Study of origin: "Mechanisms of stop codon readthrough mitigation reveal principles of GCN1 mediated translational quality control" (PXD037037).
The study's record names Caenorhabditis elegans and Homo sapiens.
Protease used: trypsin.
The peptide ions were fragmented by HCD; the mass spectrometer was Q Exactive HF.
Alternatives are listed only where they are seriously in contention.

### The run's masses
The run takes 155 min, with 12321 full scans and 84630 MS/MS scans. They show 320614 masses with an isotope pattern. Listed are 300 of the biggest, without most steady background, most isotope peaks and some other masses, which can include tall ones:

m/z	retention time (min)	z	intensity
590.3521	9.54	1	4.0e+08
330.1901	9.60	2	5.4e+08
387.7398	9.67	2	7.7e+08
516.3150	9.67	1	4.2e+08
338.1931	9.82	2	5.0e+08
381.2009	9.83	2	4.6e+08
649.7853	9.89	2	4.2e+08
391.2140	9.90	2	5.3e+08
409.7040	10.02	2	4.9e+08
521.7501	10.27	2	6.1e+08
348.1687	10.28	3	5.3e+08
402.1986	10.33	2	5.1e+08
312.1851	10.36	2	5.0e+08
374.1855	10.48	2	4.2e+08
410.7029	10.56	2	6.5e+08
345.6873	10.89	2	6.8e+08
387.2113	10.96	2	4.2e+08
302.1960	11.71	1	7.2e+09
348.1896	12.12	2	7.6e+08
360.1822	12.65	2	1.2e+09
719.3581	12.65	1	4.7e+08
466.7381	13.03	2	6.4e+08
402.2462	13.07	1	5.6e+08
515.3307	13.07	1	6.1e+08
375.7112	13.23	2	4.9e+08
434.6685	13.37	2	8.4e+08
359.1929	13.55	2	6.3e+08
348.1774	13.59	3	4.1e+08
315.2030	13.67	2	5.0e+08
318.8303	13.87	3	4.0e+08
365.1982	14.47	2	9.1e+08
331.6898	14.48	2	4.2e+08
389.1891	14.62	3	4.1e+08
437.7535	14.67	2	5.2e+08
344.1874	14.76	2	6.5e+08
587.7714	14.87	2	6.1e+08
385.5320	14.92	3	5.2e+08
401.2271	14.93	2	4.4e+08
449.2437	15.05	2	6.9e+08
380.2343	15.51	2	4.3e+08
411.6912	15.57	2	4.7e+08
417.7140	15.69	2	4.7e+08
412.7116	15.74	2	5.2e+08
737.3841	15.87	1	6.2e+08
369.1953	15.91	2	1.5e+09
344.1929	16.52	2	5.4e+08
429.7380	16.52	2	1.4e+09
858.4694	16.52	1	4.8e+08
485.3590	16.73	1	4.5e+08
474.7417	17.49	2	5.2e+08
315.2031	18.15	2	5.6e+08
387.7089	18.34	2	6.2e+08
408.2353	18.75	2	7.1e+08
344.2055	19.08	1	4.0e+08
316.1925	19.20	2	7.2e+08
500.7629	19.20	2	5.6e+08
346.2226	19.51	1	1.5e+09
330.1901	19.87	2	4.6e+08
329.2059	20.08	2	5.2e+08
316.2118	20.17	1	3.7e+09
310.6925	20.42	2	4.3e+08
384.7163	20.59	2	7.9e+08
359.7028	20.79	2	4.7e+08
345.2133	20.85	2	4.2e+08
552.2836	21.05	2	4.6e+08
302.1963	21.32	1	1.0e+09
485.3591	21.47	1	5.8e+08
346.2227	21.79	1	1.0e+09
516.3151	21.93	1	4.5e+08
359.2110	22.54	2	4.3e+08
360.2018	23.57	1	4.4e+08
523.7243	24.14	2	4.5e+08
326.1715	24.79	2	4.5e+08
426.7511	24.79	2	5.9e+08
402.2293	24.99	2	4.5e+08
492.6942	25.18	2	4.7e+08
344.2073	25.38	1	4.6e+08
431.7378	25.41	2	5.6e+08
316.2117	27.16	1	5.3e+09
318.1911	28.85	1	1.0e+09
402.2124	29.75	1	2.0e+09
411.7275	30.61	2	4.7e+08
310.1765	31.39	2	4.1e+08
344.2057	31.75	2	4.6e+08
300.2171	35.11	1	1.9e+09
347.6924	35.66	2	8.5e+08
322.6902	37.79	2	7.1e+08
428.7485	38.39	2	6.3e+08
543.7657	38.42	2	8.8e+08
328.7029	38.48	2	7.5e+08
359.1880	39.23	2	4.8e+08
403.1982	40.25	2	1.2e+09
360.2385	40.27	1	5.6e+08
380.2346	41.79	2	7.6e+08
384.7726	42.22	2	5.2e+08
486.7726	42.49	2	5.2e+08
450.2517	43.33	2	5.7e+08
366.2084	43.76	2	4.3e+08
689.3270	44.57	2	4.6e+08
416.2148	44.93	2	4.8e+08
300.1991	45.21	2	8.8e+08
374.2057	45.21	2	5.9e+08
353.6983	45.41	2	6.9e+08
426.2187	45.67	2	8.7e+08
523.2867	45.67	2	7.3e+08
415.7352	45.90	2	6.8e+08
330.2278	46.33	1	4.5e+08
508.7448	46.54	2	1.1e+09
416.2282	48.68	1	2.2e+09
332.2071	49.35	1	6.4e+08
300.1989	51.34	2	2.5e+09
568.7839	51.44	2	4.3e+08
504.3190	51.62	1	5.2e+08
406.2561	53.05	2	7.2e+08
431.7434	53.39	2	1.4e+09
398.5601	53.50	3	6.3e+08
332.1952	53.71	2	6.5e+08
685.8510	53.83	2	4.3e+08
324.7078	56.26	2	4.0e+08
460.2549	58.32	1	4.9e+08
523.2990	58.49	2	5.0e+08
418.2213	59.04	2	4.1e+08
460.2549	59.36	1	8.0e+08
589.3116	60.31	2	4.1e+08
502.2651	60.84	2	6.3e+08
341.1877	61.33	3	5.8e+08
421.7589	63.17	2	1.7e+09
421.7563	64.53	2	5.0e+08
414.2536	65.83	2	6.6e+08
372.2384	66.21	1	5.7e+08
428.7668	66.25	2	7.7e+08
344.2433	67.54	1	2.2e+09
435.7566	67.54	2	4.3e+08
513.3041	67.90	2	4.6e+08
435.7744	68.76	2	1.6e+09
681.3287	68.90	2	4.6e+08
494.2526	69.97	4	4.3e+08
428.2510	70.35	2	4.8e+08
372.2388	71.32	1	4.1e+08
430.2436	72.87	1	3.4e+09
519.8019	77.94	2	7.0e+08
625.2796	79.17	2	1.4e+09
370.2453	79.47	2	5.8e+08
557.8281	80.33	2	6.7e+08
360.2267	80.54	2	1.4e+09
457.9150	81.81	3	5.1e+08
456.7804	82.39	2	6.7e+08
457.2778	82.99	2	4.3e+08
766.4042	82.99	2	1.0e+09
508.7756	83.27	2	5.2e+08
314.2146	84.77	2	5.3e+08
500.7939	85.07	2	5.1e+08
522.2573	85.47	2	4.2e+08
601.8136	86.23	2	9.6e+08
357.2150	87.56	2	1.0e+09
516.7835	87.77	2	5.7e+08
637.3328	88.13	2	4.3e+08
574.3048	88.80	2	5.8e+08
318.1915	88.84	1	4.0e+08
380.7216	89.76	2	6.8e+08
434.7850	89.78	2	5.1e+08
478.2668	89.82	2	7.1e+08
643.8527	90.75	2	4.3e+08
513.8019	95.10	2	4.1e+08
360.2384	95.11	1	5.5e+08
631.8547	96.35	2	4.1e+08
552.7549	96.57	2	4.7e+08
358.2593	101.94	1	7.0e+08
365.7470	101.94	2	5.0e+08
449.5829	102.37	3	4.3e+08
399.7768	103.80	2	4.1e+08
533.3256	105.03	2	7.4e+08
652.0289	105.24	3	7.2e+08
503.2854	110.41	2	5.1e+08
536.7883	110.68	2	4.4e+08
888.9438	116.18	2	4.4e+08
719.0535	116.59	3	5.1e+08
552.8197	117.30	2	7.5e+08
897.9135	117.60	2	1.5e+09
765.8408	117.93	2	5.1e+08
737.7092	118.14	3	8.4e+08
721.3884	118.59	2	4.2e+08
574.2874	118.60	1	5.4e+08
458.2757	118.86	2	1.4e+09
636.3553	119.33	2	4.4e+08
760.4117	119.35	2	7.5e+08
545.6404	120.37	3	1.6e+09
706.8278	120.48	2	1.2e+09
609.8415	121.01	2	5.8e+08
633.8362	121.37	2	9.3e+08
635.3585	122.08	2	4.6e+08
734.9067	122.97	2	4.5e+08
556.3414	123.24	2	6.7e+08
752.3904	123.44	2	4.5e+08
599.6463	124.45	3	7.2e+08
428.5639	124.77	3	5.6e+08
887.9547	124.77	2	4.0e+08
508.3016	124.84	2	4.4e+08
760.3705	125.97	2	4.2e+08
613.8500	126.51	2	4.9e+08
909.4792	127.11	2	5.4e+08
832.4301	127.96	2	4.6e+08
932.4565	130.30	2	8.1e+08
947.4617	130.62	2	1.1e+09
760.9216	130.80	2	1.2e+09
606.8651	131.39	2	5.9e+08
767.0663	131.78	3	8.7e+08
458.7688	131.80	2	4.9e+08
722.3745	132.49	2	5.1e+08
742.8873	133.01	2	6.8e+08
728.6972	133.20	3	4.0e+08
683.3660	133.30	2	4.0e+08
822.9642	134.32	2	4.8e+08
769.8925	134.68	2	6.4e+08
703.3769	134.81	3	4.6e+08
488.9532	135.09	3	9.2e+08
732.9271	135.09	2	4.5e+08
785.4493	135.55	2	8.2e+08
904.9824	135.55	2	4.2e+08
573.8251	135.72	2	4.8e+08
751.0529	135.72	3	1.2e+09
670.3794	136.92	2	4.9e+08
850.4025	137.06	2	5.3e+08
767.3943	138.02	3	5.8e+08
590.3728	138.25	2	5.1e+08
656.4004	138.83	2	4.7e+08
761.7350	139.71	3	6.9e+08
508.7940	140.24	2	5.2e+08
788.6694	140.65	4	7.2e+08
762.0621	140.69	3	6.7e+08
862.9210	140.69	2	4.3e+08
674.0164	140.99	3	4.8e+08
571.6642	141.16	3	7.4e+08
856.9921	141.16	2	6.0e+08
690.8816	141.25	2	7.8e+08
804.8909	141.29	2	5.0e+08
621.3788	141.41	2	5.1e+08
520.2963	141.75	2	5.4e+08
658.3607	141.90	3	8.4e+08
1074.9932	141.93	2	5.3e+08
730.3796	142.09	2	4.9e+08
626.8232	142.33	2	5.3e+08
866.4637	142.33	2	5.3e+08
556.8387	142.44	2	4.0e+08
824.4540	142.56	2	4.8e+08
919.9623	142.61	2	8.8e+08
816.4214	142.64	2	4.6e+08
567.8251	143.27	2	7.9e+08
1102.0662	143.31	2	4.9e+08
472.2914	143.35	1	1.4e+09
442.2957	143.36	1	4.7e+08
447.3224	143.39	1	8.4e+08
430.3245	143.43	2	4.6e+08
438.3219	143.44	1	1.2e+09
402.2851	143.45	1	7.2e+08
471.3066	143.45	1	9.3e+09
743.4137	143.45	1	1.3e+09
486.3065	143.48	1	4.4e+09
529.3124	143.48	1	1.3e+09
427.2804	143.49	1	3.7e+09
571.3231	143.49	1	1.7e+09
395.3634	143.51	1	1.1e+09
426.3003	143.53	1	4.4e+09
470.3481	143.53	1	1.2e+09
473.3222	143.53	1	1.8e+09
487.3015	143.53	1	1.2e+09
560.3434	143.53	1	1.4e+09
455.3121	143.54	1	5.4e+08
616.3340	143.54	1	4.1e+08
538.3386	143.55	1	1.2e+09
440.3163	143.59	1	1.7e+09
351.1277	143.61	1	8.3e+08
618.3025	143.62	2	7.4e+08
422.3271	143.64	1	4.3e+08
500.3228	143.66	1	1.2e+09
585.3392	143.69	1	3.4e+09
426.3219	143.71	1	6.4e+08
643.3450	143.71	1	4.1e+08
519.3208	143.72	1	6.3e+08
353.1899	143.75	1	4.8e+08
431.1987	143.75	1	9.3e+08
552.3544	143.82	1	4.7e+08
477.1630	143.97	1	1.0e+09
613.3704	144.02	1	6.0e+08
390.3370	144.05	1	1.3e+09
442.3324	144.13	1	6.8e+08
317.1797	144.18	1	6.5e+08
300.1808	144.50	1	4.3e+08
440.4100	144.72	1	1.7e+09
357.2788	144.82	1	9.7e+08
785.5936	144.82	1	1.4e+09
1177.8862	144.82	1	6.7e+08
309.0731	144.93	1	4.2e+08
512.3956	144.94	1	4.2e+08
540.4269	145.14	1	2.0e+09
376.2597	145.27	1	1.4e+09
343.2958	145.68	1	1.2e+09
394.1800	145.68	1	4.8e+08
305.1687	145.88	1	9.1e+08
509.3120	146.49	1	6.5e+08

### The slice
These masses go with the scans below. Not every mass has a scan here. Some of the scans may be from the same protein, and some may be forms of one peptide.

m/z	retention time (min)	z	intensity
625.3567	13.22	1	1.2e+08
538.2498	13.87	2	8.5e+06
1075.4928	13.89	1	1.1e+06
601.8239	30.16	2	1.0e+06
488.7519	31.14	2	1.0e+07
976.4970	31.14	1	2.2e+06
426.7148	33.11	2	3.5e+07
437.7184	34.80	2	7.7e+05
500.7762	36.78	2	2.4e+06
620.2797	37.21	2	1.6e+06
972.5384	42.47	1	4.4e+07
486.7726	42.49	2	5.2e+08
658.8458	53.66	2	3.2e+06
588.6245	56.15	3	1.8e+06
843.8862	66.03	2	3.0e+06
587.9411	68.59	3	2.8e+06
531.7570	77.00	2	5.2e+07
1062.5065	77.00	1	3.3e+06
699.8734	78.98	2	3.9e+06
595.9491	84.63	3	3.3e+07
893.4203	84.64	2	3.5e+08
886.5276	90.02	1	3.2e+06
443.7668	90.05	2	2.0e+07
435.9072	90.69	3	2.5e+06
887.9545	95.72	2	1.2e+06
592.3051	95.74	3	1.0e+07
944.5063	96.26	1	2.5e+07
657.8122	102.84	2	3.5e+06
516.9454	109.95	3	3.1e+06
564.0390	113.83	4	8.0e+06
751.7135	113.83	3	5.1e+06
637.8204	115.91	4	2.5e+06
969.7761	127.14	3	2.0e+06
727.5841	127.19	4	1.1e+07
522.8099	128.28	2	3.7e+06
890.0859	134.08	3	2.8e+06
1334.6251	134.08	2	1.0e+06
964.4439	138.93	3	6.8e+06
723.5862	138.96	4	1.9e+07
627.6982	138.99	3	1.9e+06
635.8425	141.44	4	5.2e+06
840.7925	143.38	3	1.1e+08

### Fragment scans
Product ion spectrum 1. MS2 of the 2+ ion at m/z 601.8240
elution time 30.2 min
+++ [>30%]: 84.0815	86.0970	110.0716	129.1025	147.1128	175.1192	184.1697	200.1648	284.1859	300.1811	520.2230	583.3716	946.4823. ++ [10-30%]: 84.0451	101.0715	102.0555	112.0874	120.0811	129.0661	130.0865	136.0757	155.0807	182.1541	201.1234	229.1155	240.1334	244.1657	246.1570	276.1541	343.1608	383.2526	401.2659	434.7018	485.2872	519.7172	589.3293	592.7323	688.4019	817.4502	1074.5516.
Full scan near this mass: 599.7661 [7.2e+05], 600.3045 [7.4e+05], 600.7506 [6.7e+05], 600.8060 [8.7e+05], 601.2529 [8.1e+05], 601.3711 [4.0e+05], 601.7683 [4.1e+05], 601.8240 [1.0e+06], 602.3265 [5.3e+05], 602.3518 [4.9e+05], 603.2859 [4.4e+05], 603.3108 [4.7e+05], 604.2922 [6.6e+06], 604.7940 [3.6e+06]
Explained peaks:
- 175.1192: y1
- 84.0815: imm. K-17
- 86.0970: imm. L/I
- 946.4823: y8
- 102.0555: imm. E
- 101.0715: imm. Q
- 246.1570: y2
- 84.0451: imm. E-18
- 1074.5516: y9
- 112.0874: imm. R-17
- 240.1334: b2-17
- 688.4019: y6
- 817.4502: y7
- 589.3293: y5
Peptide: KQEEVTIEAR - high
Protein: Serine/threonine-protein kinase mrck-1 (mrck-1, O01583)

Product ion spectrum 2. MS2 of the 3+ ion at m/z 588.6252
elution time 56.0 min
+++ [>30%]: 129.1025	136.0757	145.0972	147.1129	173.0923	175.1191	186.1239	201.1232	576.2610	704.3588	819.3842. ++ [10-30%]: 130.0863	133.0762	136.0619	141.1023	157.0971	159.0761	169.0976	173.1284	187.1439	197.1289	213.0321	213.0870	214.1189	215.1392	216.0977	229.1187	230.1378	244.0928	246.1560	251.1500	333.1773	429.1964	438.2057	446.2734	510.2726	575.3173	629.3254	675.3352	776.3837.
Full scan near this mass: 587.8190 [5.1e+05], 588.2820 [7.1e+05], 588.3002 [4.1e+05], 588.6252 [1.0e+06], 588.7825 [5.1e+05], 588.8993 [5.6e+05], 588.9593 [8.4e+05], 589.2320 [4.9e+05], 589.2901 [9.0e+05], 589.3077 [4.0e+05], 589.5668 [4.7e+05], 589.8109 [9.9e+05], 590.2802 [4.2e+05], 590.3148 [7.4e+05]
Explained peaks:
- 147.1129: y1
- 576.2610: y6
- 129.1025: y1-18
- 130.0863: y1-17
- 776.3837: y8
- 675.3352: y7
- 438.2057: b8^2
- 333.1773: y3
- 251.1500: b2
- 429.1964: b8-18^2
Peptide: LHDLHGDSITVGADGEK - fairly high
Protein: Small ribosomal subunit protein eS1 (rps-3A, P48154)

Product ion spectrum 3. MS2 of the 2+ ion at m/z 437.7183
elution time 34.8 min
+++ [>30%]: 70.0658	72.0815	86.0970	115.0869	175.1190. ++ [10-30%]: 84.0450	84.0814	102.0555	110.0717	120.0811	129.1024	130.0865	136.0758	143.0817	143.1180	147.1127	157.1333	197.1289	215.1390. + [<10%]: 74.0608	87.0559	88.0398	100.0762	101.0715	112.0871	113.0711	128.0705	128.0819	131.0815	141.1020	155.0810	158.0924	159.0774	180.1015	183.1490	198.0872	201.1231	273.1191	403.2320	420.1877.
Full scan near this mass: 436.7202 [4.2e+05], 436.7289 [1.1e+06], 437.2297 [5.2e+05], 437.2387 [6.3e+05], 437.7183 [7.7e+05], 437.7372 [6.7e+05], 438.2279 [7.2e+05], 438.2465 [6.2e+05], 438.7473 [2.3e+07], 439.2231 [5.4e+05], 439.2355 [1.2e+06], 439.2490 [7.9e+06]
Explained peaks: nothing assigned
Peptide: none found

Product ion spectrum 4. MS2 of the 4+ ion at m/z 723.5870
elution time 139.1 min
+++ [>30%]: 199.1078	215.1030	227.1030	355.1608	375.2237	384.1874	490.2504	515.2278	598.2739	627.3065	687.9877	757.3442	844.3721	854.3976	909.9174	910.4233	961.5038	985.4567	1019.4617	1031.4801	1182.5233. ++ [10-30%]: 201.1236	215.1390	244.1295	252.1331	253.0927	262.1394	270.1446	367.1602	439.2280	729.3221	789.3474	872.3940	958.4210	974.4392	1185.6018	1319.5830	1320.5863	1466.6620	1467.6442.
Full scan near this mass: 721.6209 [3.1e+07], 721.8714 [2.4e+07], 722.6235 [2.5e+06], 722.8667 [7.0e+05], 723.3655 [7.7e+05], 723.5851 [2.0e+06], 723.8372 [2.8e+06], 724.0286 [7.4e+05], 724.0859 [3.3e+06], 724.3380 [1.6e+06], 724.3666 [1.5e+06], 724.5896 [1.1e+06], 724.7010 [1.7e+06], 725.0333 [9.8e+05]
Explained peaks:
- 1031.4801: y16^2
- 199.1078: internal PT
- 384.1874: internal PTAN
- 355.1608: internal PEQ
- 227.1030: internal PE
- 215.1030: b2
- 1019.4617: y8
- 1182.5233: y9
- 490.2504: y4
- 627.3065: y5
- 910.4233: y14-17^2 isotope
- 515.2278: internal PTANM
- 854.3976: y13^2
- 375.2237: y3
- 909.9174: y14-17^2
- 687.9877: y16^3
- 1320.5863: y10 isotope
- 1319.5830: y10
- 262.1394: y2
- 252.1331: internal PTA-18
- 1466.6620: y11
- 789.3474: y12-17^2
- 729.3221: b7
- 974.4392: y15-17^2
- 244.1295: y2-18
- 872.3940: y7
- 253.0927: internal HD
- 270.1446: internal PTA
Peptide: VDPTANMTPEQLQFHYFNMHDLDK - high
Protein: EF-hand domain-containing protein (CELE_F55A11.1, Q20796)

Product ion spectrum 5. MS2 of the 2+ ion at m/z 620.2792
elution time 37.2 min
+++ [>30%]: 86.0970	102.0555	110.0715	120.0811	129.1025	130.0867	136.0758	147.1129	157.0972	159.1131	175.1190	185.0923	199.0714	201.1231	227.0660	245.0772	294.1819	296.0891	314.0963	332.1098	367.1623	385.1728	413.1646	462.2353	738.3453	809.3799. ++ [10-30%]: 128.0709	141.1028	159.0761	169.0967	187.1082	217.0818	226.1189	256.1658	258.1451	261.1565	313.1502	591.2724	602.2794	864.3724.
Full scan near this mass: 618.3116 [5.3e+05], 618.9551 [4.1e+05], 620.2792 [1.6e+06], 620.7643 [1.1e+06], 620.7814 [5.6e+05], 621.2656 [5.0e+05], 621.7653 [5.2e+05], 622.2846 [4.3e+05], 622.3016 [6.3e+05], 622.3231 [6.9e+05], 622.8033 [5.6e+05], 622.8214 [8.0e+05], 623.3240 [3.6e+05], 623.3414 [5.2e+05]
Explained peaks:
- 147.1129: y1
- 129.1025: y1-18
- 809.3799: y7
- 120.0811: imm. F
- 738.3453: y6
- 314.0963: b3-18
- 130.0867: y1-17
- 227.0660: b2-18
- 102.0555: a1
- 159.1131: internal SV-28
- 332.1098: b3
- 245.0772: b2
- 462.2353: y4
- 413.1646: b4-18
- 187.1082: internal SV
- 261.1565: y2
- 591.2724: y5
- 217.0818: a2
- 169.0967: internal SV-18
- 258.1451: internal SVA
Peptide: EDSVAFENSNK - high
Protein: p-GlycoProtein related (pgp-8, G5EG03)

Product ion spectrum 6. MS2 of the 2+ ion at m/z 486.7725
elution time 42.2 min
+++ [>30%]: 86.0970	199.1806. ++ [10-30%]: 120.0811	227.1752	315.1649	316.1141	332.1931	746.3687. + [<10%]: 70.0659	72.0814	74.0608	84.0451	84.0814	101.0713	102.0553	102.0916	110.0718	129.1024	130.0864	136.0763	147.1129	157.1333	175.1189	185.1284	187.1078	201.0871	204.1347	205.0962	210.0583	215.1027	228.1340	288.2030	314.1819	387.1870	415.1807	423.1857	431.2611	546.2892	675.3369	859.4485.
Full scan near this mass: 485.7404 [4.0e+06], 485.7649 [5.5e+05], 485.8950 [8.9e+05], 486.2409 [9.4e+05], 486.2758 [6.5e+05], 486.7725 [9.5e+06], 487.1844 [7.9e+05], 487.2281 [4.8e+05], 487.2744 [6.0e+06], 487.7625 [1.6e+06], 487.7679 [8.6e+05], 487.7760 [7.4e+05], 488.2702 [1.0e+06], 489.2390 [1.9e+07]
Explained peaks:
- 86.0970: imm. L/I
- 199.1806: a2
- 746.3687: y7
- 227.1752: b2
- 332.1931: y3
- 316.1141: internal AED
- 315.1649: y3-17
- 204.1347: y2
- 129.1024: y1-18
- 72.0814: imm. V
- 431.2611: y4
- 147.1129: y1
- 84.0814: imm. K-17
- 314.1819: y3-18
- 415.1807: internal AEDV
- 546.2892: y5
- 157.1333: internal IA-28
- 187.1078: y2-17
- 675.3369: y6
- 201.0871: internal AE
- 185.1284: internal IA
- 101.0713: imm. Q
- 130.0864: y1-17
- 84.0451: imm. E-18
- 102.0553: imm. E
- 859.4485: y8
- 215.1027: internal DV
- 228.1340: internal VQ
Peptide: LIAEDVQGK - high
Protein: Small ribosomal subunit protein eS1 (rps-3A, P48154)

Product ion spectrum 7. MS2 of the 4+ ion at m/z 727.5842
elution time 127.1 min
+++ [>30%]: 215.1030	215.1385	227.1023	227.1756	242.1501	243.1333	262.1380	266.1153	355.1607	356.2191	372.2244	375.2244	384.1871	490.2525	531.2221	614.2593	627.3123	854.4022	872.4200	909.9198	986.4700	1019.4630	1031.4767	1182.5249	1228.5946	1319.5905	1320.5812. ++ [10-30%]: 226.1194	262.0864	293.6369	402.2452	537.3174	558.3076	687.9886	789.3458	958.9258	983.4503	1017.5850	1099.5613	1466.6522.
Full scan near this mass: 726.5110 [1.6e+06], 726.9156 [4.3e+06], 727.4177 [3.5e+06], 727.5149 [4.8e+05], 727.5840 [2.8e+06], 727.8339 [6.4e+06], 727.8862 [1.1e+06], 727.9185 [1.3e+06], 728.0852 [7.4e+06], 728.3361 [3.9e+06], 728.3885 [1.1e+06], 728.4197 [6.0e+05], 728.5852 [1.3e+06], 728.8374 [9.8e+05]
Compared with scan 4, this peptide measures about 15.99 Da heavier. The peaks in common include that scan's y5, y8, y9, y10, y11, y13^2, y16^2 and y16^3.
Explained peaks:
- 1031.4767: y16^2
- 215.1030: b2
- 355.1607: internal PEQ
- 384.1871: internal PTAN
- 1182.5249: y9
- 1019.4630: y8
- 262.1380: y2
- 375.2244: y3
- 490.2525: y4
- 531.2221: internal PTANM[Oxidation]
- 627.3123: y5
- 1319.5905: y10
- 909.9198: y14-17^2
- 854.4022: y13^2
- 1466.6522: y11
- 687.9886: y16^3
- 789.3458: y12-17^2
Peptide: VDPTANM[Oxidation]TPEQLQFHYFNMHDLDK - fairly high
Protein: EF-hand domain-containing protein (CELE_F55A11.1, Q20796)

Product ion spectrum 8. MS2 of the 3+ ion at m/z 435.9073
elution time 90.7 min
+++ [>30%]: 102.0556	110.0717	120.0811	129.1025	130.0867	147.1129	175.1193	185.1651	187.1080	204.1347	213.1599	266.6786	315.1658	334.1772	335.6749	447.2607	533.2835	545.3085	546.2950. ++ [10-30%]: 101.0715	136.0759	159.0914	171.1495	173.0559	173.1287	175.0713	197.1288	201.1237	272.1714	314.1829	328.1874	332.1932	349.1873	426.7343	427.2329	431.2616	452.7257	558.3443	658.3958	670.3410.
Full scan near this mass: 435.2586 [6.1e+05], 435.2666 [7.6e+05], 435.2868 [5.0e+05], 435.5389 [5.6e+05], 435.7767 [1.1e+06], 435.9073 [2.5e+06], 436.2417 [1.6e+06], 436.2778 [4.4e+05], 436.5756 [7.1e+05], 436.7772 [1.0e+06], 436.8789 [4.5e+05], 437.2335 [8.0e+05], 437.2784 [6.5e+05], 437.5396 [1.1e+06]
Compared with scan 6, this peptide measures about 333.17 Da heavier. Recurring here: that scan's y1, y2, y3 and y4.
Explained peaks:
- 120.0811: imm. F
- 187.1080: y2-17
- 129.1025: y1-18
- 447.2607: b3
- 147.1129: y1
- 102.0556: imm. E
- 204.1347: y2
- 315.1658: y3-17
- 334.1772: b2
- 130.0867: y1-17
- 332.1932: y3
- 314.1829: y3-18
- 101.0715: imm. Q
- 431.2616: y4
Peptide: FK[Carboxymethyl]LIAEDVQGK - medium
Protein: Small ribosomal subunit protein eS1 (rps-3A, P48154), if the peptide is right

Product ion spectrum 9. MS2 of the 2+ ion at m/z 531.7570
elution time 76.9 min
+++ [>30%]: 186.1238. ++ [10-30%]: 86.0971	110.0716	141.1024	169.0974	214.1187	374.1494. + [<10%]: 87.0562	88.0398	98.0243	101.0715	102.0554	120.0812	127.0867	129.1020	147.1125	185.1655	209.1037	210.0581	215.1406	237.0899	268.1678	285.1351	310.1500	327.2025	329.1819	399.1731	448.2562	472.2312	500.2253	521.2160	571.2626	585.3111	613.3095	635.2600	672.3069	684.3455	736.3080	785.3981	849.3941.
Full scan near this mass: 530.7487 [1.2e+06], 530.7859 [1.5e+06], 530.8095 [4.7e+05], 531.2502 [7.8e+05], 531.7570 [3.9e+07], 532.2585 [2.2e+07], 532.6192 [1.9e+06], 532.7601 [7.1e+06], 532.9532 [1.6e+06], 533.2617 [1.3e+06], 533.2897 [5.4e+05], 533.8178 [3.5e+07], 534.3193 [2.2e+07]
Explained peaks:
- 186.1238: a2
- 214.1187: b2
- 86.0971: imm. L/I
- 374.1494: y3
- 110.0716: imm. H
- 736.3080: y6
- 849.3941: y7
- 209.1037: internal HA
- 310.1500: y3-64
- 785.3981: y7-64
- 521.2160: y4
- 571.2626: y5-64
- 327.2025: b3
- 500.2253: internal TNFH
- 672.3069: y6-64
- 329.1819: internal LTN
- 237.0899: y2
- 120.0812: imm. F
- 635.2600: y5
- 285.1351: internal FH
- 87.0562: a1
- 215.1406: internal LT
- 102.0554: y1-64
Peptide: NVLTNFHAM[Oxidation] - fairly high
Protein: Small ribosomal subunit protein eS1 (rps-3A, P48154)

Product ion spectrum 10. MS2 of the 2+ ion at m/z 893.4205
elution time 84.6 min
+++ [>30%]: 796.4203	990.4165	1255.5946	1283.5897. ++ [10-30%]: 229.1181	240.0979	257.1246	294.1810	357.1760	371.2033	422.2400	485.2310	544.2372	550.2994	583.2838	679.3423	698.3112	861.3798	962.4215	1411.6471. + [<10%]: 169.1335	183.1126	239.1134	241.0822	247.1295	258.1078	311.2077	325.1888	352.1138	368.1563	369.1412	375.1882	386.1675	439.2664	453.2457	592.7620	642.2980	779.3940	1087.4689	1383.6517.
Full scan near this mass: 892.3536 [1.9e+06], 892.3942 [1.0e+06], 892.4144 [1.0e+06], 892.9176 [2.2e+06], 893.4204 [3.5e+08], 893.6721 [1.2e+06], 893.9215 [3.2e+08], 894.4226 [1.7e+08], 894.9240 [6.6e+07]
Explained peaks:
- 990.4165: b8
- 796.4203: y7
- 1283.5897: b11
- 1255.5946: a11
- 698.3112: b6
- 962.4215: a8
- 1411.6471: b12
- 422.2400: internal PPVQ
- 240.0979: internal QE-18
- 229.1181: y2-18
- 357.1760: y3-18
- 550.2994: internal PPVQQ
- 544.2372: b9^2
- 371.2033: b3
- 679.3423: internal PPVQQE
- 583.2838: b5
- 861.3798: b7
- 485.2310: y4-18
- 294.1810: internal PPV
- 257.1246: internal QQ
- 1383.6517: a12
- 779.3940: y7-17
- 1087.4689: b9
- 258.1078: internal QE
- 325.1888: internal PVQ
- 592.7620: b10^2
- 642.2980: b11^2
- 386.1675: internal QQE
- 368.1563: internal QQE-18
- 375.1882: y3
- 247.1295: y2
- 453.2457: internal PVQQ
Peptide: VDRPDDYEPPVQQEV - high
Protein: Small ribosomal subunit protein eS1 (rps-3A, P48154)

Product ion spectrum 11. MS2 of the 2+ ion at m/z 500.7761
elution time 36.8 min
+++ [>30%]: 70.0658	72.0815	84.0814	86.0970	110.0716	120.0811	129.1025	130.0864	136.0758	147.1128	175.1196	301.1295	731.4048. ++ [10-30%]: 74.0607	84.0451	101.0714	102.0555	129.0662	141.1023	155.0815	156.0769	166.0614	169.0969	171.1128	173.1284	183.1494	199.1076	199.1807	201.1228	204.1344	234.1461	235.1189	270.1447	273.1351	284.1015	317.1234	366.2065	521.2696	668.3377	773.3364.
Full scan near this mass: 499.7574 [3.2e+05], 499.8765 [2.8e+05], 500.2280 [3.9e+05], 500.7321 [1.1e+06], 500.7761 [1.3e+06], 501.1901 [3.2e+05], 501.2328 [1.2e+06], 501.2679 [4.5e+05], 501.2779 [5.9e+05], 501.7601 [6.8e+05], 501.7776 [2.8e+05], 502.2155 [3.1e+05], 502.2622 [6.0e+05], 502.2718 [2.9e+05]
Explained peaks:
- 86.0970: imm. L/I
- 70.0658: imm. P
- 175.1196: y1
- 731.4048: y7
- 199.1076: b2
- 171.1128: a2
- 366.2065: y7^2
- 74.0607: a1
- 521.2696: y5
- 270.1447: b3
Peptide: TPAPISSATR - fairly high
Protein: C2H2-type domain-containing protein (hinf-1, O45494)

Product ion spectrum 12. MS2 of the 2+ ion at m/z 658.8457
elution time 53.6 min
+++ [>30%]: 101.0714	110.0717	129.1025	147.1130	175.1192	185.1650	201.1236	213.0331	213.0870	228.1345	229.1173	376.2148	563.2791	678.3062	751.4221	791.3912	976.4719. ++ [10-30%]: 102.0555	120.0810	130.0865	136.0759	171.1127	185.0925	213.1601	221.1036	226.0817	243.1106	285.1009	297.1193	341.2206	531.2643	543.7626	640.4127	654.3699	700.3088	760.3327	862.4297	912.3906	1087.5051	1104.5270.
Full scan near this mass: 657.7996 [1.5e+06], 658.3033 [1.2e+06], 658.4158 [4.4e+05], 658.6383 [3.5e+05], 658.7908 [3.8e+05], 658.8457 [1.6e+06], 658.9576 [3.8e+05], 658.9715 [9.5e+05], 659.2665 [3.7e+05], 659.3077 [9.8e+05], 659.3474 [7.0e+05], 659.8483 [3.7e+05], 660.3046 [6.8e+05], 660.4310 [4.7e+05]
Explained peaks:
- 185.1650: a2
- 175.1192: y1
- 101.0714: imm. Q
- 976.4719: y9
- 563.2791: y5
- 678.3062: y6
- 791.3912: y7
- 543.7626: y10-18^2
- 213.1601: b2
- 1104.5270: y10
- 862.4297: y8
- 102.0555: imm. E
- 1087.5051: y10-17
- 341.2206: b3
Peptide: IVQNALDTASER - high
Protein: p-GlycoProtein related (pgp-8, G5EG03)

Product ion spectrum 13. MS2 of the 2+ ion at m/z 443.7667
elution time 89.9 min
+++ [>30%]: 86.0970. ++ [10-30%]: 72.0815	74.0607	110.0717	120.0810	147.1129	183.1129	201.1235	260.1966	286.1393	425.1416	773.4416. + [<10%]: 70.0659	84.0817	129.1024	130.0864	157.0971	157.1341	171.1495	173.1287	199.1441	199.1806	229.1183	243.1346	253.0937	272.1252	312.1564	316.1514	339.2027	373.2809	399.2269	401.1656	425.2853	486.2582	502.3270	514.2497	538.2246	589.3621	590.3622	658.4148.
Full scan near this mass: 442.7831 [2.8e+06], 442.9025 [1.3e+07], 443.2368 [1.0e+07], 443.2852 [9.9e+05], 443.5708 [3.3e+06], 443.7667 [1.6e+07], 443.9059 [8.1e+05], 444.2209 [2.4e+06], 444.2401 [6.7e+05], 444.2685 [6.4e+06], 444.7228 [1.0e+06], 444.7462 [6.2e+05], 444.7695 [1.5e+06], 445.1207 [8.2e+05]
Explained peaks:
- 86.0970: imm. L/I
- 72.0815: imm. V
- 147.1129: y1
- 201.1235: a2
- 260.1966: y2
- 286.1393: b3
- 773.4416: y7
- 658.4148: y6
- 229.1183: b2
- 129.1024: y1-18
- 130.0864: y1-17
- 401.1656: internal DGVE
- 514.2497: b5
- 399.2269: internal GVEL
- 373.2809: y3
- 84.0817: imm. K-17
- 157.0971: internal GV
- 272.1252: internal DGV
- 243.1346: internal EL
- 486.2582: a5
- 502.3270: y4
Peptide: LDGVELIK - high
Protein: EF-hand domain-containing protein (CELE_F55A11.1, Q20796)

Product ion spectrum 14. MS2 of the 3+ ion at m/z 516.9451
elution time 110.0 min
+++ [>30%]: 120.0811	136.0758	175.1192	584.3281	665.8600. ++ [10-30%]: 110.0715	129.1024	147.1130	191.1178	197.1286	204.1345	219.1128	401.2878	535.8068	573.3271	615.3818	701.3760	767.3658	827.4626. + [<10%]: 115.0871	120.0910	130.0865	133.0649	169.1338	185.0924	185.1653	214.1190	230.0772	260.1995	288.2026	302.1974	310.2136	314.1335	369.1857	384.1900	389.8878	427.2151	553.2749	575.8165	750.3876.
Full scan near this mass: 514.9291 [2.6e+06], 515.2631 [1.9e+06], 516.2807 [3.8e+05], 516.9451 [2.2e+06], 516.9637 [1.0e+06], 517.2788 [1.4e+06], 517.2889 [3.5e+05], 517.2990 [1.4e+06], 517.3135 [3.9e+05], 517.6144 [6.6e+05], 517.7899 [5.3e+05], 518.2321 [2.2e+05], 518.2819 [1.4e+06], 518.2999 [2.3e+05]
Explained peaks:
- 120.0811: imm. F
- 136.0758: imm. Y
- 584.3281: y10^2
- 665.8600: y11^2
- 175.1192: y1
- 191.1178: a2
- 401.2878: y3
- 701.3760: y12^2
- 219.1128: b2
- 827.4626: y7
- 535.8068: y9^2
- 615.3818: y5
- 389.8878: y10^3
- 185.0924: internal PS
- 575.8165: y10-17^2
- 369.1857: internal RPD
- 553.2749: internal PSRPD
- 288.2026: y2
Peptide: FAYPSRPDVDILR - high
Protein: p-GlycoProtein related (pgp-8, G5EG03)

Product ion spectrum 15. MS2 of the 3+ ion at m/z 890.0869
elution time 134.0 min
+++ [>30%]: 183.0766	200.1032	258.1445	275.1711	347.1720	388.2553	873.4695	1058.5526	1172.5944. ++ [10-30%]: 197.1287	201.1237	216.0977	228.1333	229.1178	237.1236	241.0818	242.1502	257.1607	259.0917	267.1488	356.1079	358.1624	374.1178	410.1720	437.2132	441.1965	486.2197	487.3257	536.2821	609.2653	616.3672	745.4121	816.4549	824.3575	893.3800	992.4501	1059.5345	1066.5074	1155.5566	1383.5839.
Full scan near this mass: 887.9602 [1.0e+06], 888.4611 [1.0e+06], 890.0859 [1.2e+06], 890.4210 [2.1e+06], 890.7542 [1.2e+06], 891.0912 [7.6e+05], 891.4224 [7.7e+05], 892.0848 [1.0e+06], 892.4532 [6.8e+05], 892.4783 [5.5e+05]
Explained peaks:
- 200.1032: b2
- 873.4695: y8
- 347.1720: b3
- 388.2553: y3
- 275.1711: y2
- 1058.5526: y10
- 1172.5944: y11
- 258.1445: y2-17
- 183.0766: b2-17
- 487.3257: y4
- 745.4121: y6
- 201.1237: internal VE-28
- 356.1079: internal EED-18
- 257.1607: y2-18
- 229.1178: internal VE
- 242.1502: internal IQ
- 816.4549: y7
- 616.3672: y5
- 374.1178: internal EED
- 259.0917: internal EE
- 410.1720: internal FFD
- 1155.5566: y11-17
- 241.0818: internal EE-18
- 609.2653: b5
- 1383.5839: b12
- 216.0977: internal SQ
- 228.1333: internal IN
- 893.3800: b8-18
- 824.3575: b7
- 992.4501: b9-18
- 358.1624: internal VEE
Peptide: AQFFDSQSVEEDINGQGAEEVIQK - high
Protein: p-GlycoProtein related (pgp-8, G5EG03)

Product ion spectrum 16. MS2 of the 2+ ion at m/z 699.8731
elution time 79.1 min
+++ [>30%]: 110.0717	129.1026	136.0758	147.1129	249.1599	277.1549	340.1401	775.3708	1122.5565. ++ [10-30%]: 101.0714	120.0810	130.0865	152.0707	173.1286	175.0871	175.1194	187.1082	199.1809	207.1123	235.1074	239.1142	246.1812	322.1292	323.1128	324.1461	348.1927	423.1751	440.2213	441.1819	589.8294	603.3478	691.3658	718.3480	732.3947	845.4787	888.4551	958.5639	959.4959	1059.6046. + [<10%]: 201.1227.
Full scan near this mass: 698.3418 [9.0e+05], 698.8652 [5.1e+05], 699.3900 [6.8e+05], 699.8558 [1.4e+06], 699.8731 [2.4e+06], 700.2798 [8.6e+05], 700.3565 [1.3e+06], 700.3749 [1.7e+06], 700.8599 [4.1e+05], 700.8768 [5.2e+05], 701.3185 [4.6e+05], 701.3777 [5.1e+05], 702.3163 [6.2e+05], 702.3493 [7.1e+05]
Explained peaks:
- 340.1401: b2
- 147.1129: y1
- 110.0717: imm. H
- 129.1026: y1-18
- 1059.6046: y10
- 130.0865: y1-17
- 246.1812: y2
- 175.0871: a1
- 589.8294: y11-18^2
- 322.1292: b2-18
- 845.4787: y8
- 732.3947: y7
- 603.3478: y6
- 958.5639: y9
- 691.3658: parent-17^2
- 423.1751: b3-18
Peptide: W[Oxidation]HTLIEANTAVK - low; alternatively WH[Oxidation]TLIEANTAVK - very low
These differ only in where the modification sits.
Protein: Small ribosomal subunit protein eS1 (rps-3A, P48154), if the peptide is right

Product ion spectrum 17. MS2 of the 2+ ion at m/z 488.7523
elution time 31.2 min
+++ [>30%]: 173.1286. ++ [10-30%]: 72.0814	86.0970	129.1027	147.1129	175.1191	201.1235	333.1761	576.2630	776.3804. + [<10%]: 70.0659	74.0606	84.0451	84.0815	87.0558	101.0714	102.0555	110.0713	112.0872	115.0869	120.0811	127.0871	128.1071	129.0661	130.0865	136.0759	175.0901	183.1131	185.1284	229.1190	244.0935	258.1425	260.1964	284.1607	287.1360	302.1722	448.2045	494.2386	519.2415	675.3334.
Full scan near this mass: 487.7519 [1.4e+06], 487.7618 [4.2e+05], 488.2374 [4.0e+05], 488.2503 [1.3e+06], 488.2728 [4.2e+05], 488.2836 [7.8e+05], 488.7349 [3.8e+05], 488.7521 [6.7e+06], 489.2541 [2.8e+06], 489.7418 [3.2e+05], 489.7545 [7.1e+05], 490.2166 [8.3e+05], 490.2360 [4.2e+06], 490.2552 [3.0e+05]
Relative to scan 2, this peptide measures about 787.36 Da lighter. The peaks in common include scan 2's y1, y3, y6, y7 and y8.
Explained peaks:
- 173.1286: a2
- 201.1235: b2
- 576.2630: y6
- 86.0970: imm. L/I
- 776.3804: y8
- 333.1761: y3
- 147.1129: y1
- 129.1027: y1-18
- 72.0814: imm. V
- 284.1607: b3-18
- 675.3334: y7
- 102.0555: imm. E
- 84.0815: imm. K-17
- 130.0865: y1-17
- 84.0451: imm. E-18
- 258.1425: y2-18
- 302.1722: b3
- 183.1131: b2-18
- 448.2045: y4
- 129.0661: internal GA
- 101.0714: internal GA-28
- 519.2415: y5
- 74.0606: imm. T
- 244.0935: internal GAD
Peptide: SITVGADGEK - high
Protein: Small ribosomal subunit protein eS1 (rps-3A, P48154)

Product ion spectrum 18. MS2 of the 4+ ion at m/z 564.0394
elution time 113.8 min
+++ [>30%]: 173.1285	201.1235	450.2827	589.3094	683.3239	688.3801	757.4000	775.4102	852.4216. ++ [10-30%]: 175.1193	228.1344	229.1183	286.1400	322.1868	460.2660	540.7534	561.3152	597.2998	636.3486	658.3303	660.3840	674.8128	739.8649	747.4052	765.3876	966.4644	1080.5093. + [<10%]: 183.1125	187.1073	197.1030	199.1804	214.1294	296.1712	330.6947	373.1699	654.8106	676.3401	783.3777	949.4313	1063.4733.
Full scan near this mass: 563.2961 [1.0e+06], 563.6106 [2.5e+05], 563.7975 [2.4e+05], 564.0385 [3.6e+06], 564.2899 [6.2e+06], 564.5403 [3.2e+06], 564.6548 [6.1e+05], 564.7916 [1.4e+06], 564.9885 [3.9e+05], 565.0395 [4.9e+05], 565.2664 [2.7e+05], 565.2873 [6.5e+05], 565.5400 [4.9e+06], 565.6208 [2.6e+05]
Explained peaks:
- 589.3094: b5
- 450.2827: y3
- 757.4000: b7-18
- 683.3239: y12^2
- 173.1285: internal SL-28
- 775.4102: b7
- 201.1235: internal SL
- 852.4216: y7
- 688.3801: b6
- 561.3152: a5
- 636.3486: y5
- 597.2998: y10^2
- 1080.5093: y9
- 966.4644: y8
- 286.1400: internal LGD
- 460.2660: b4
- 765.3876: y6
- 660.3840: a6
- 674.8128: y12-17^2
- 228.1344: internal LN
- 229.1183: internal EV
- 540.7534: y9^2
- 739.8649: y13^2
- 197.1030: b2-17
- 296.1712: b3-17
- 1063.4733: y9-17
- 187.1073: internal VS
- 654.8106: y11^2
- 373.1699: internal SLGD
- 183.1125: internal SL-18
- 949.4313: y8-17
- 783.3777: y14^2
- 214.1294: b2
Peptide: GRVFEVSLGDLNNSEADFRK - high
Protein: Small ribosomal subunit protein eS1 (rps-3A, P48154)

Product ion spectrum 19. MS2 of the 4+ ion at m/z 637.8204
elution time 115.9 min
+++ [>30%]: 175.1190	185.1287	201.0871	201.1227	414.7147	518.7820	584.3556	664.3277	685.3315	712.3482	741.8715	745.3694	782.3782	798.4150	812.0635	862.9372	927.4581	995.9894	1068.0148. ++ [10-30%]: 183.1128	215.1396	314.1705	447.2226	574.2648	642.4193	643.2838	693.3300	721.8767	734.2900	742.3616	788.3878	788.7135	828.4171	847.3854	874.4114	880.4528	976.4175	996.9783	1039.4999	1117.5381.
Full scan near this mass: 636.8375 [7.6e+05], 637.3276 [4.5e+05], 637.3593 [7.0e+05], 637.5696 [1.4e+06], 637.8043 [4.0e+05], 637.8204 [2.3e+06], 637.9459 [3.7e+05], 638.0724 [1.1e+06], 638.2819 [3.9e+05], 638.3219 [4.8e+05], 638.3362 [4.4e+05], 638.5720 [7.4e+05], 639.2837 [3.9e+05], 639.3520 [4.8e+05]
Explained peaks:
- 927.4581: y15^2
- 1068.0148: y18^2
- 862.9372: y14^2
- 664.3277: y16^3
- 175.1190: y1
- 185.1287: b2
- 745.3694: y19^3
- 685.3315: y11^2
- 712.3482: y18^3
- 812.0635: y21^3
- 995.9894: y16^2
- 518.7820: y8^2
- 798.4150: y13^2
- 201.1227: internal IS
- 201.0871: internal AE
- 741.8715: y12^2
- 1039.4999: y17^2
- 183.1128: internal IS-18
- 1117.5381: y19^2
- 880.4528: y7
- 788.3878: y20^3
- 314.1705: b3
Peptide: IAEVGSHEELISMDREYSNLVR with an M+1 precursor - high
Protein: p-GlycoProtein related (pgp-8, G5EG03)

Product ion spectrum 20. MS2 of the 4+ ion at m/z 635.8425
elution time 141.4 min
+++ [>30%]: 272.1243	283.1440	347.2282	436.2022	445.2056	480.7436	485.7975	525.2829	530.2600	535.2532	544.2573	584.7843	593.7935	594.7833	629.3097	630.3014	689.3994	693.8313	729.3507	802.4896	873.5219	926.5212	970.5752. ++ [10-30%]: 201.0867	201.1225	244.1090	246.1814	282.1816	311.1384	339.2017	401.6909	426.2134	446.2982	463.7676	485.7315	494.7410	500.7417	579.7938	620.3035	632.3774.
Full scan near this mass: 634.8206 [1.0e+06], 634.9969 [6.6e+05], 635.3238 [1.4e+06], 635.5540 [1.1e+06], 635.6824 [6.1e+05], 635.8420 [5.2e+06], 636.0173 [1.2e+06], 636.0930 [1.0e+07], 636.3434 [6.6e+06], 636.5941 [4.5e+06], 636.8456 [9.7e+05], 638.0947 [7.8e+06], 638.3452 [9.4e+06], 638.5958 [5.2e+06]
Explained peaks:
- 689.3994: y6
- 693.8313: b12^2
- 970.5752: y9
- 729.3507: b13^2
- 544.2573: b9^2
- 802.4896: y7
- 629.3097: b11^2
- 584.7843: b10-18^2
- 873.5219: y8
- 535.2532: b9-18^2
- 347.2282: y3
- 593.7935: b10^2
- 272.1243: internal AEA
- 525.2829: internal PALGW
- 244.1090: internal GW
- 201.0867: internal AE
- 446.2982: y4
- 500.7417: b8^2
- 282.1816: internal ALP
- 632.3774: y5
- 201.1225: internal VT
- 620.3035: b11-18^2
- 246.1814: y2
- 339.2017: internal PALG
Peptide: TPHWNHLNSVAEALPALGWVTVK - high
Protein: C-CAP/cofactor C-like domain-containing protein (cas-1, Q95YA9)

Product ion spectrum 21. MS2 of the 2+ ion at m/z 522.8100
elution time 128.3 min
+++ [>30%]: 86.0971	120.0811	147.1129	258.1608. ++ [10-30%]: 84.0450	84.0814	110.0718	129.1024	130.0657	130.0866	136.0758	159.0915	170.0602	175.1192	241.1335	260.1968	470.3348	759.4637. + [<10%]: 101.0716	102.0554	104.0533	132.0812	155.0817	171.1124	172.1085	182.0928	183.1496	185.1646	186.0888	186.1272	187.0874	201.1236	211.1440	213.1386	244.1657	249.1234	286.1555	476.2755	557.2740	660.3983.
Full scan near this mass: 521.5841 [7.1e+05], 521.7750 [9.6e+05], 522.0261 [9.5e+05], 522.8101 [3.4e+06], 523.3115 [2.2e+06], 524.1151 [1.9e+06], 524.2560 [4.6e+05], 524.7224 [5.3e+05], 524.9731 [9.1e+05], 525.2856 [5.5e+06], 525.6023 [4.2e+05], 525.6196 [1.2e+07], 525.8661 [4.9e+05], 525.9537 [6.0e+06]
Explained peaks:
- 86.0971: imm. L/I
- 258.1608: a2
- 147.1129: y1
- 159.0915: imm. W
- 260.1968: y2
- 129.1024: y1-18
- 84.0814: imm. K-17
- 759.4637: y7
- 130.0866: y1-17
- 84.0450: imm. E-18
- 286.1555: b2
- 660.3983: y6
- 201.1236: internal LS
- 476.2755: y4
- 102.0554: imm. E
- 171.1124: internal VA
Peptide: WVVALSELK - high
Protein: Serine/threonine-protein kinase mrck-1 (mrck-1, O01583)

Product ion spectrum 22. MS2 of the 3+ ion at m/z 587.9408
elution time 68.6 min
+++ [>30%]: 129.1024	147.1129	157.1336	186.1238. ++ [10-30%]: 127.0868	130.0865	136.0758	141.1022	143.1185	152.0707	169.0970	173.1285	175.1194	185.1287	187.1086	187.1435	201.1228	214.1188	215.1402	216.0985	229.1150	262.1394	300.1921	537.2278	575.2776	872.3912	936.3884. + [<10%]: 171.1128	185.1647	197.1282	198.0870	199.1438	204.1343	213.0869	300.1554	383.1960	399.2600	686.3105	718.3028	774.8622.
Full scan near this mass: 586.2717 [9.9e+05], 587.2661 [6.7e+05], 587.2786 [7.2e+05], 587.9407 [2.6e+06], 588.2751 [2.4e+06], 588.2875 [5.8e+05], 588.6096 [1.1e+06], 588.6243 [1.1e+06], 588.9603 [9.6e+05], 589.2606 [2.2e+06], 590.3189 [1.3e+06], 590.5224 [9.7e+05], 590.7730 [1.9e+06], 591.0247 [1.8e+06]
Explained peaks:
- 186.1238: a2
- 129.1024: y1-18
- 147.1129: y1
- 214.1188: b2
- 130.0865: y1-17
- 936.3884: y8
- 262.1394: y2
- 872.3912: y8-64
- 537.2278: y9^2
- 686.3105: y12-64^2
- 718.3028: y12^2
Peptide: NVLTNFHAMSM[Oxidation]THDK - low; alternatively NVLTNFHAM[Oxidation]SMTHDK - low
These differ only in where the modification sits.
Protein: Small ribosomal subunit protein eS1 (rps-3A, P48154)

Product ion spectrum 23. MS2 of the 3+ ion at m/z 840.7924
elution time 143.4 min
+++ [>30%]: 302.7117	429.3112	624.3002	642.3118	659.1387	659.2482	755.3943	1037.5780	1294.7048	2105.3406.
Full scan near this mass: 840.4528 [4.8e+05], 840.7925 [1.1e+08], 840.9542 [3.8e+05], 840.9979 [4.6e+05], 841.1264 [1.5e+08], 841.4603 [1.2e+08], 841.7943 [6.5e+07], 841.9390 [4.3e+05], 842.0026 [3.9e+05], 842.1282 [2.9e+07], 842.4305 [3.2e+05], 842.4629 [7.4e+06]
Explained peaks:
- 1037.5780: y8
- 624.3002: b5
Peptide: FYIAEM[Oxidation]VLAIDSLHRLGYVHR with an M+1 precursor - very low
Protein: Serine/threonine-protein kinase mrck-1 (mrck-1, O01583), if the peptide is right

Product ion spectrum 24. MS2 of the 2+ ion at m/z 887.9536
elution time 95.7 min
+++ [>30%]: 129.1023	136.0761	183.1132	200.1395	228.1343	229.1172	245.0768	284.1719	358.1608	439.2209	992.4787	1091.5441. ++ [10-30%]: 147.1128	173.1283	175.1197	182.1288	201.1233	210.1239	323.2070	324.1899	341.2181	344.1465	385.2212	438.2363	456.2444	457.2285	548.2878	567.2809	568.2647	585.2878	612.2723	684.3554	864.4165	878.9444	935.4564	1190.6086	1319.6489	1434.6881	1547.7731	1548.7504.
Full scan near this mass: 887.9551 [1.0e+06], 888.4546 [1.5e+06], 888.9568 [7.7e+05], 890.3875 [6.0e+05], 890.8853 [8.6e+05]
Explained peaks:
- 992.4787: y9
- 200.1395: a2
- 1091.5441: y10
- 228.1343: b2
- 245.0768: internal DE
- 358.1608: internal LDE
- 229.1172: internal LD
- 439.2209: b4-17
- 284.1719: y2
- 129.1023: y1-18
- 136.0761: imm. Y
- 438.2363: b4-18
- 864.4165: y7
- 568.2647: b5-17
- 1190.6086: y11
- 585.2878: b5
- 385.2212: y3
- 1547.7731: y14
- 147.1128: y1
- 1434.6881: y13
- 201.1233: internal LD-28
- 457.2285: internal VLDE
- 567.2809: b5-18
- 324.1899: b3-17
- 548.2878: y4
- 210.1239: b2-18
- 878.9444: parent-18^2
- 344.1465: internal DEV
- 341.2181: b3
- 323.2070: b3-18
- 684.3554: b6
- 935.4564: y8
- 1319.6489: y12
- 456.2444: b4
Peptide: QVLDEVVGASTQYTHK - high
Protein: DYnein Light chain (Tctex type) (dylt-1, Q19416)

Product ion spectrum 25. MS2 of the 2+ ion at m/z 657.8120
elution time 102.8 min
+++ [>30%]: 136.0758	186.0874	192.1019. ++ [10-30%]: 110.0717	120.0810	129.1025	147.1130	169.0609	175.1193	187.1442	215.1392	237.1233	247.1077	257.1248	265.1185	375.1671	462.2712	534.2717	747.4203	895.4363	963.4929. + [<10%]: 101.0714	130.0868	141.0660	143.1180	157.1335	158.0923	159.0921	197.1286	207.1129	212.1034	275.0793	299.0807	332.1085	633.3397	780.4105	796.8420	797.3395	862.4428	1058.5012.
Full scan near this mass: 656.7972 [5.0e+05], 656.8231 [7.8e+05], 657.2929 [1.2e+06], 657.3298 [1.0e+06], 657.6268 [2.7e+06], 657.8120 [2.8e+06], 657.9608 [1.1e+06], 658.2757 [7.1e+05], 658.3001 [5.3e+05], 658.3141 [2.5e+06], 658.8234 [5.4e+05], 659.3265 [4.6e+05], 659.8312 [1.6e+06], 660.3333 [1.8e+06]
Explained peaks:
- 136.0758: imm. Y
- 186.0874: b2
- 129.1025: y1-18
- 257.1248: b3
- 120.0810: imm. F
- 147.1130: y1
- 534.2717: y4
- 895.4363: y7
- 169.0609: b2-17
- 158.0923: a2
- 130.0868: y1-17
- 780.4105: y6
- 633.3397: y5
- 1058.5012: y8
- 275.0793: internal C[Carbamidomethyl]N
Peptide: ANAYDFVC[Carbamidomethyl]NIK - high
Protein: p-GlycoProtein related (pgp-8, G5EG03)

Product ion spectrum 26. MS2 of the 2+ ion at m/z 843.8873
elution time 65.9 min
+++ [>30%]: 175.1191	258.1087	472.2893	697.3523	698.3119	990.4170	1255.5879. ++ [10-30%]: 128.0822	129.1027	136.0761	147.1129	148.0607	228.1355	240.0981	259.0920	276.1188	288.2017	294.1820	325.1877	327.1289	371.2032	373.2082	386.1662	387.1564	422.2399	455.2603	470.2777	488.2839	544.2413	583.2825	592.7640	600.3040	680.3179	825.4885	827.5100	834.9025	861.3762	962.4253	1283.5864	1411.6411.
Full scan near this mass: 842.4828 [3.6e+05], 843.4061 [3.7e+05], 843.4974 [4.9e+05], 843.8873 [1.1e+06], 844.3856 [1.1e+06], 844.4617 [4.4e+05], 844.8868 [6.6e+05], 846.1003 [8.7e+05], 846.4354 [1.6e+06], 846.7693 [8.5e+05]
Against scan 10, the neutral mass is about 99.07 Da lighter. Shared peaks include that scan's b5, b6, b7, b8, b9^2, b10^2, b11 and b12. Shifted by that mass: scan 10's y2 to 148.0607 (y1 here), y3 to 276.1188 (y2 here), y7 to 697.3523 (y6 here).
Explained peaks:
- 990.4170: b8
- 697.3523: y6
- 258.1087: y2-18
- 698.3119: b6
- 1255.5879: a11
- 1283.5864: b11
- 422.2399: internal PPVQ
- 962.4253: a8
- 386.1662: y3-18
- 1411.6411: b12
- 259.0920: y2-17
- 583.2825: b5
- 544.2413: b9^2
- 148.0607: y1
- 861.3762: b7
- 680.3179: y6-17
- 276.1188: y2
- 325.1877: internal PVQ
- 294.1820: internal PPV
- 600.3040: y5
- 592.7640: b10^2
- 371.2032: b3
- 136.0761: imm. Y
- 387.1564: y3-17
- 228.1355: internal VQ
Peptide: VDRPDDYEPPVQQE - high
Protein: Small ribosomal subunit protein eS1 (rps-3A, P48154)

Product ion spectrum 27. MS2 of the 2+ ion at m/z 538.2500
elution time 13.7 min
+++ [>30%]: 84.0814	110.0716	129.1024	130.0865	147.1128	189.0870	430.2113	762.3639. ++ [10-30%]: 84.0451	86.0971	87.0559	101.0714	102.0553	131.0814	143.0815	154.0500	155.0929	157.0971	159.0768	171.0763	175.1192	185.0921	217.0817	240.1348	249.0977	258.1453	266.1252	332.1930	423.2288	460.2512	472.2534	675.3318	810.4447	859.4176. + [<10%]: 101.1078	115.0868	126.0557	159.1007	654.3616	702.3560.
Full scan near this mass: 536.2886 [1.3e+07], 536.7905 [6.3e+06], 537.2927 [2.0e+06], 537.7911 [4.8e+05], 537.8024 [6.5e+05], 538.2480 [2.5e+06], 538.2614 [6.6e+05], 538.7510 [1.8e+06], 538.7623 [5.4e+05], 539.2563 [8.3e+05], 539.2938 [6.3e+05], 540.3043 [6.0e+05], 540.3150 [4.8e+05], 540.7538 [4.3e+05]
Explained peaks:
- 129.1024: y1-18
- 430.2113: y8^2
- 84.0814: imm. K-17
- 147.1128: y1
- 189.0870: a2
- 762.3639: y7
- 130.0865: y1-17
- 859.4176: y8
- 217.0817: b2
- 675.3318: y6
- 102.0553: imm. E
- 101.0714: imm. Q
- 258.1453: y2-17
- 84.0451: imm. E-18
- 101.1078: imm. K
Peptide: SEPSAEEAQK - fairly high
Protein: C-CAP/cofactor C-like domain-containing protein (cas-1, Q95YA9)

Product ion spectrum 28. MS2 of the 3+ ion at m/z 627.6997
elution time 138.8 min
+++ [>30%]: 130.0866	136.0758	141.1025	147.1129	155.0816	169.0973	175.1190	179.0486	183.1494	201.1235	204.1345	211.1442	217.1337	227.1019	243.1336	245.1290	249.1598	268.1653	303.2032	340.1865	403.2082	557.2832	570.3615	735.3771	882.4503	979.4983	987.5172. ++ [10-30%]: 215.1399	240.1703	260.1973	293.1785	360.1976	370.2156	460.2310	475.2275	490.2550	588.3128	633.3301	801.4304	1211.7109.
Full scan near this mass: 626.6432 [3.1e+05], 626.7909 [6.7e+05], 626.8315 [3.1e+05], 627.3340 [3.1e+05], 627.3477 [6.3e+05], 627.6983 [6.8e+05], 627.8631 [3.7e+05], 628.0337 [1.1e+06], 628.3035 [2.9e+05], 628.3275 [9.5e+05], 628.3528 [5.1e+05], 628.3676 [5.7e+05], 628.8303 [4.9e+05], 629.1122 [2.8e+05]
Explained peaks:
- 183.1494: a2
- 204.1345: y2
- 147.1129: y1
- 211.1442: b2
- 403.2082: internal PPAH
- 303.2032: y3
- 268.1653: b3
- 557.2832: internal PGPPAH
- 570.3615: y6
- 130.0866: y1-17
- 1211.7109: y12
- 240.1703: a3
Peptide: LPGPPAHPIFGNLGPIVGK - fairly high
Protein: Cytochrome P450 (cyp-29a2, G5EC97)

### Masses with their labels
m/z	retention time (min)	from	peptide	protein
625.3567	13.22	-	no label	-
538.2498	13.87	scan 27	SEPSAEEAQK	cas-1
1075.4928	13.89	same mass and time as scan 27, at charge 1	SEPSAEEAQK	cas-1
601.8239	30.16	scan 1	KQEEVTIEAR	mrck-1
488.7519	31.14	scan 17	SITVGADGEK	rps-3A
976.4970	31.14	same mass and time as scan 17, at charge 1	SITVGADGEK	rps-3A
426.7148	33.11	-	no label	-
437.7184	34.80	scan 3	no label	-
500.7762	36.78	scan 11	TPAPISSATR	hinf-1
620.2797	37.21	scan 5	EDSVAFENSNK	pgp-8
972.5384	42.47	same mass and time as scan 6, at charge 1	LIAEDVQGK	rps-3A
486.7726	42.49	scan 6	LIAEDVQGK	rps-3A
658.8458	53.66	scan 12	IVQNALDTASER	pgp-8
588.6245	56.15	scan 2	LHDLHGDSITVGADGEK	rps-3A
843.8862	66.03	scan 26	VDRPDDYEPPVQQE	rps-3A
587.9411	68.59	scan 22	NVLTNFHAMSM[Oxidation]THDK (site uncertain)	rps-3A
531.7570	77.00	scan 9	NVLTNFHAM[Oxidation]	rps-3A
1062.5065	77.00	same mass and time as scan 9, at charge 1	NVLTNFHAM[Oxidation]	rps-3A
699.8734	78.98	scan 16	W[Oxidation]HTLIEANTAVK (uncertain)	rps-3A, if the peptide is right
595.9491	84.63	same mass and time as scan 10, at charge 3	VDRPDDYEPPVQQEV	rps-3A
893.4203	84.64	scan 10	VDRPDDYEPPVQQEV	rps-3A
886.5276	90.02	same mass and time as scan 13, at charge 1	LDGVELIK	EF-hand domain-containing protein (Q20796)
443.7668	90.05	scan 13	LDGVELIK	EF-hand domain-containing protein (Q20796)
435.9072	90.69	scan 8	FK[Carboxymethyl]LIAEDVQGK (uncertain)	rps-3A, if the peptide is right
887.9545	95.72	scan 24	QVLDEVVGASTQYTHK	dylt-1
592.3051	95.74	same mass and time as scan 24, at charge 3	QVLDEVVGASTQYTHK	dylt-1
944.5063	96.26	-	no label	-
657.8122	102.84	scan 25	ANAYDFVC[Carbamidomethyl]NIK	pgp-8
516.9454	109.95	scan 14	FAYPSRPDVDILR	pgp-8
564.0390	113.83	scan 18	GRVFEVSLGDLNNSEADFRK	rps-3A
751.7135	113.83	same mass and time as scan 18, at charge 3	GRVFEVSLGDLNNSEADFRK	rps-3A
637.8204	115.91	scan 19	IAEVGSHEELISMDREYSNLVR with an M+1 precursor	pgp-8
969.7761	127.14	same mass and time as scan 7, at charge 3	VDPTANM[Oxidation]TPEQLQFHYFNMHDLDK	EF-hand domain-containing protein (Q20796)
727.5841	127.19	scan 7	VDPTANM[Oxidation]TPEQLQFHYFNMHDLDK	EF-hand domain-containing protein (Q20796)
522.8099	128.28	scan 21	WVVALSELK	mrck-1
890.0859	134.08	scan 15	AQFFDSQSVEEDINGQGAEEVIQK	pgp-8
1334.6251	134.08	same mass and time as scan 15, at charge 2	AQFFDSQSVEEDINGQGAEEVIQK	pgp-8
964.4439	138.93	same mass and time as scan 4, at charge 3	VDPTANMTPEQLQFHYFNMHDLDK	EF-hand domain-containing protein (Q20796)
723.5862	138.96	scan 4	VDPTANMTPEQLQFHYFNMHDLDK	EF-hand domain-containing protein (Q20796)
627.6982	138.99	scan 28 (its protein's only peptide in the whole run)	LPGPPAHPIFGNLGPIVGK	cyp-29a2 (rests on one peptide)
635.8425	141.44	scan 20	TPHWNHLNSVAEALPALGWVTVK	cas-1
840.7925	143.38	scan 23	FYIAEM[Oxidation]VLAIDSLHRLGYVHR with an M+1 precursor (only a guess)	mrck-1, if the peptide is right

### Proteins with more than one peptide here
- Scans 1 and 21: 2 peptides of Serine/threonine-protein kinase mrck-1 (mrck-1, O01583). These scans cover residues 630-639 and 1145-1153 of its 1592 residues. Scan 23 may belong here too.
- Scans 2, 6, 9, 10, 17, 18, 22 and 26: 8 peptides of Small ribosomal subunit protein eS1 (rps-3A, P48154). These scans cover residues 62-81, 84-107 and 226-257 of its 257 residues. Scans 8 and 16 may belong here too.
- Scans 4, 7 and 13: 2 peptides of EF-hand domain-containing protein (CELE_F55A11.1, Q20796). These scans cover residues 69-92 and 96-103 of its 186 residues.
- Scans 5, 12, 14, 15, 19 and 25: 6 peptides of p-GlycoProtein related (pgp-8, G5EG03). These scans cover residues 387-399, 495-505, 594-639, 853-863 and 1179-1190 of its 1243 residues.
- Scans 20 and 27: 2 peptides of C-CAP/cofactor C-like domain-containing protein (cas-1, Q95YA9). These scans cover residues 806-815 and 837-859 of its 1195 residues.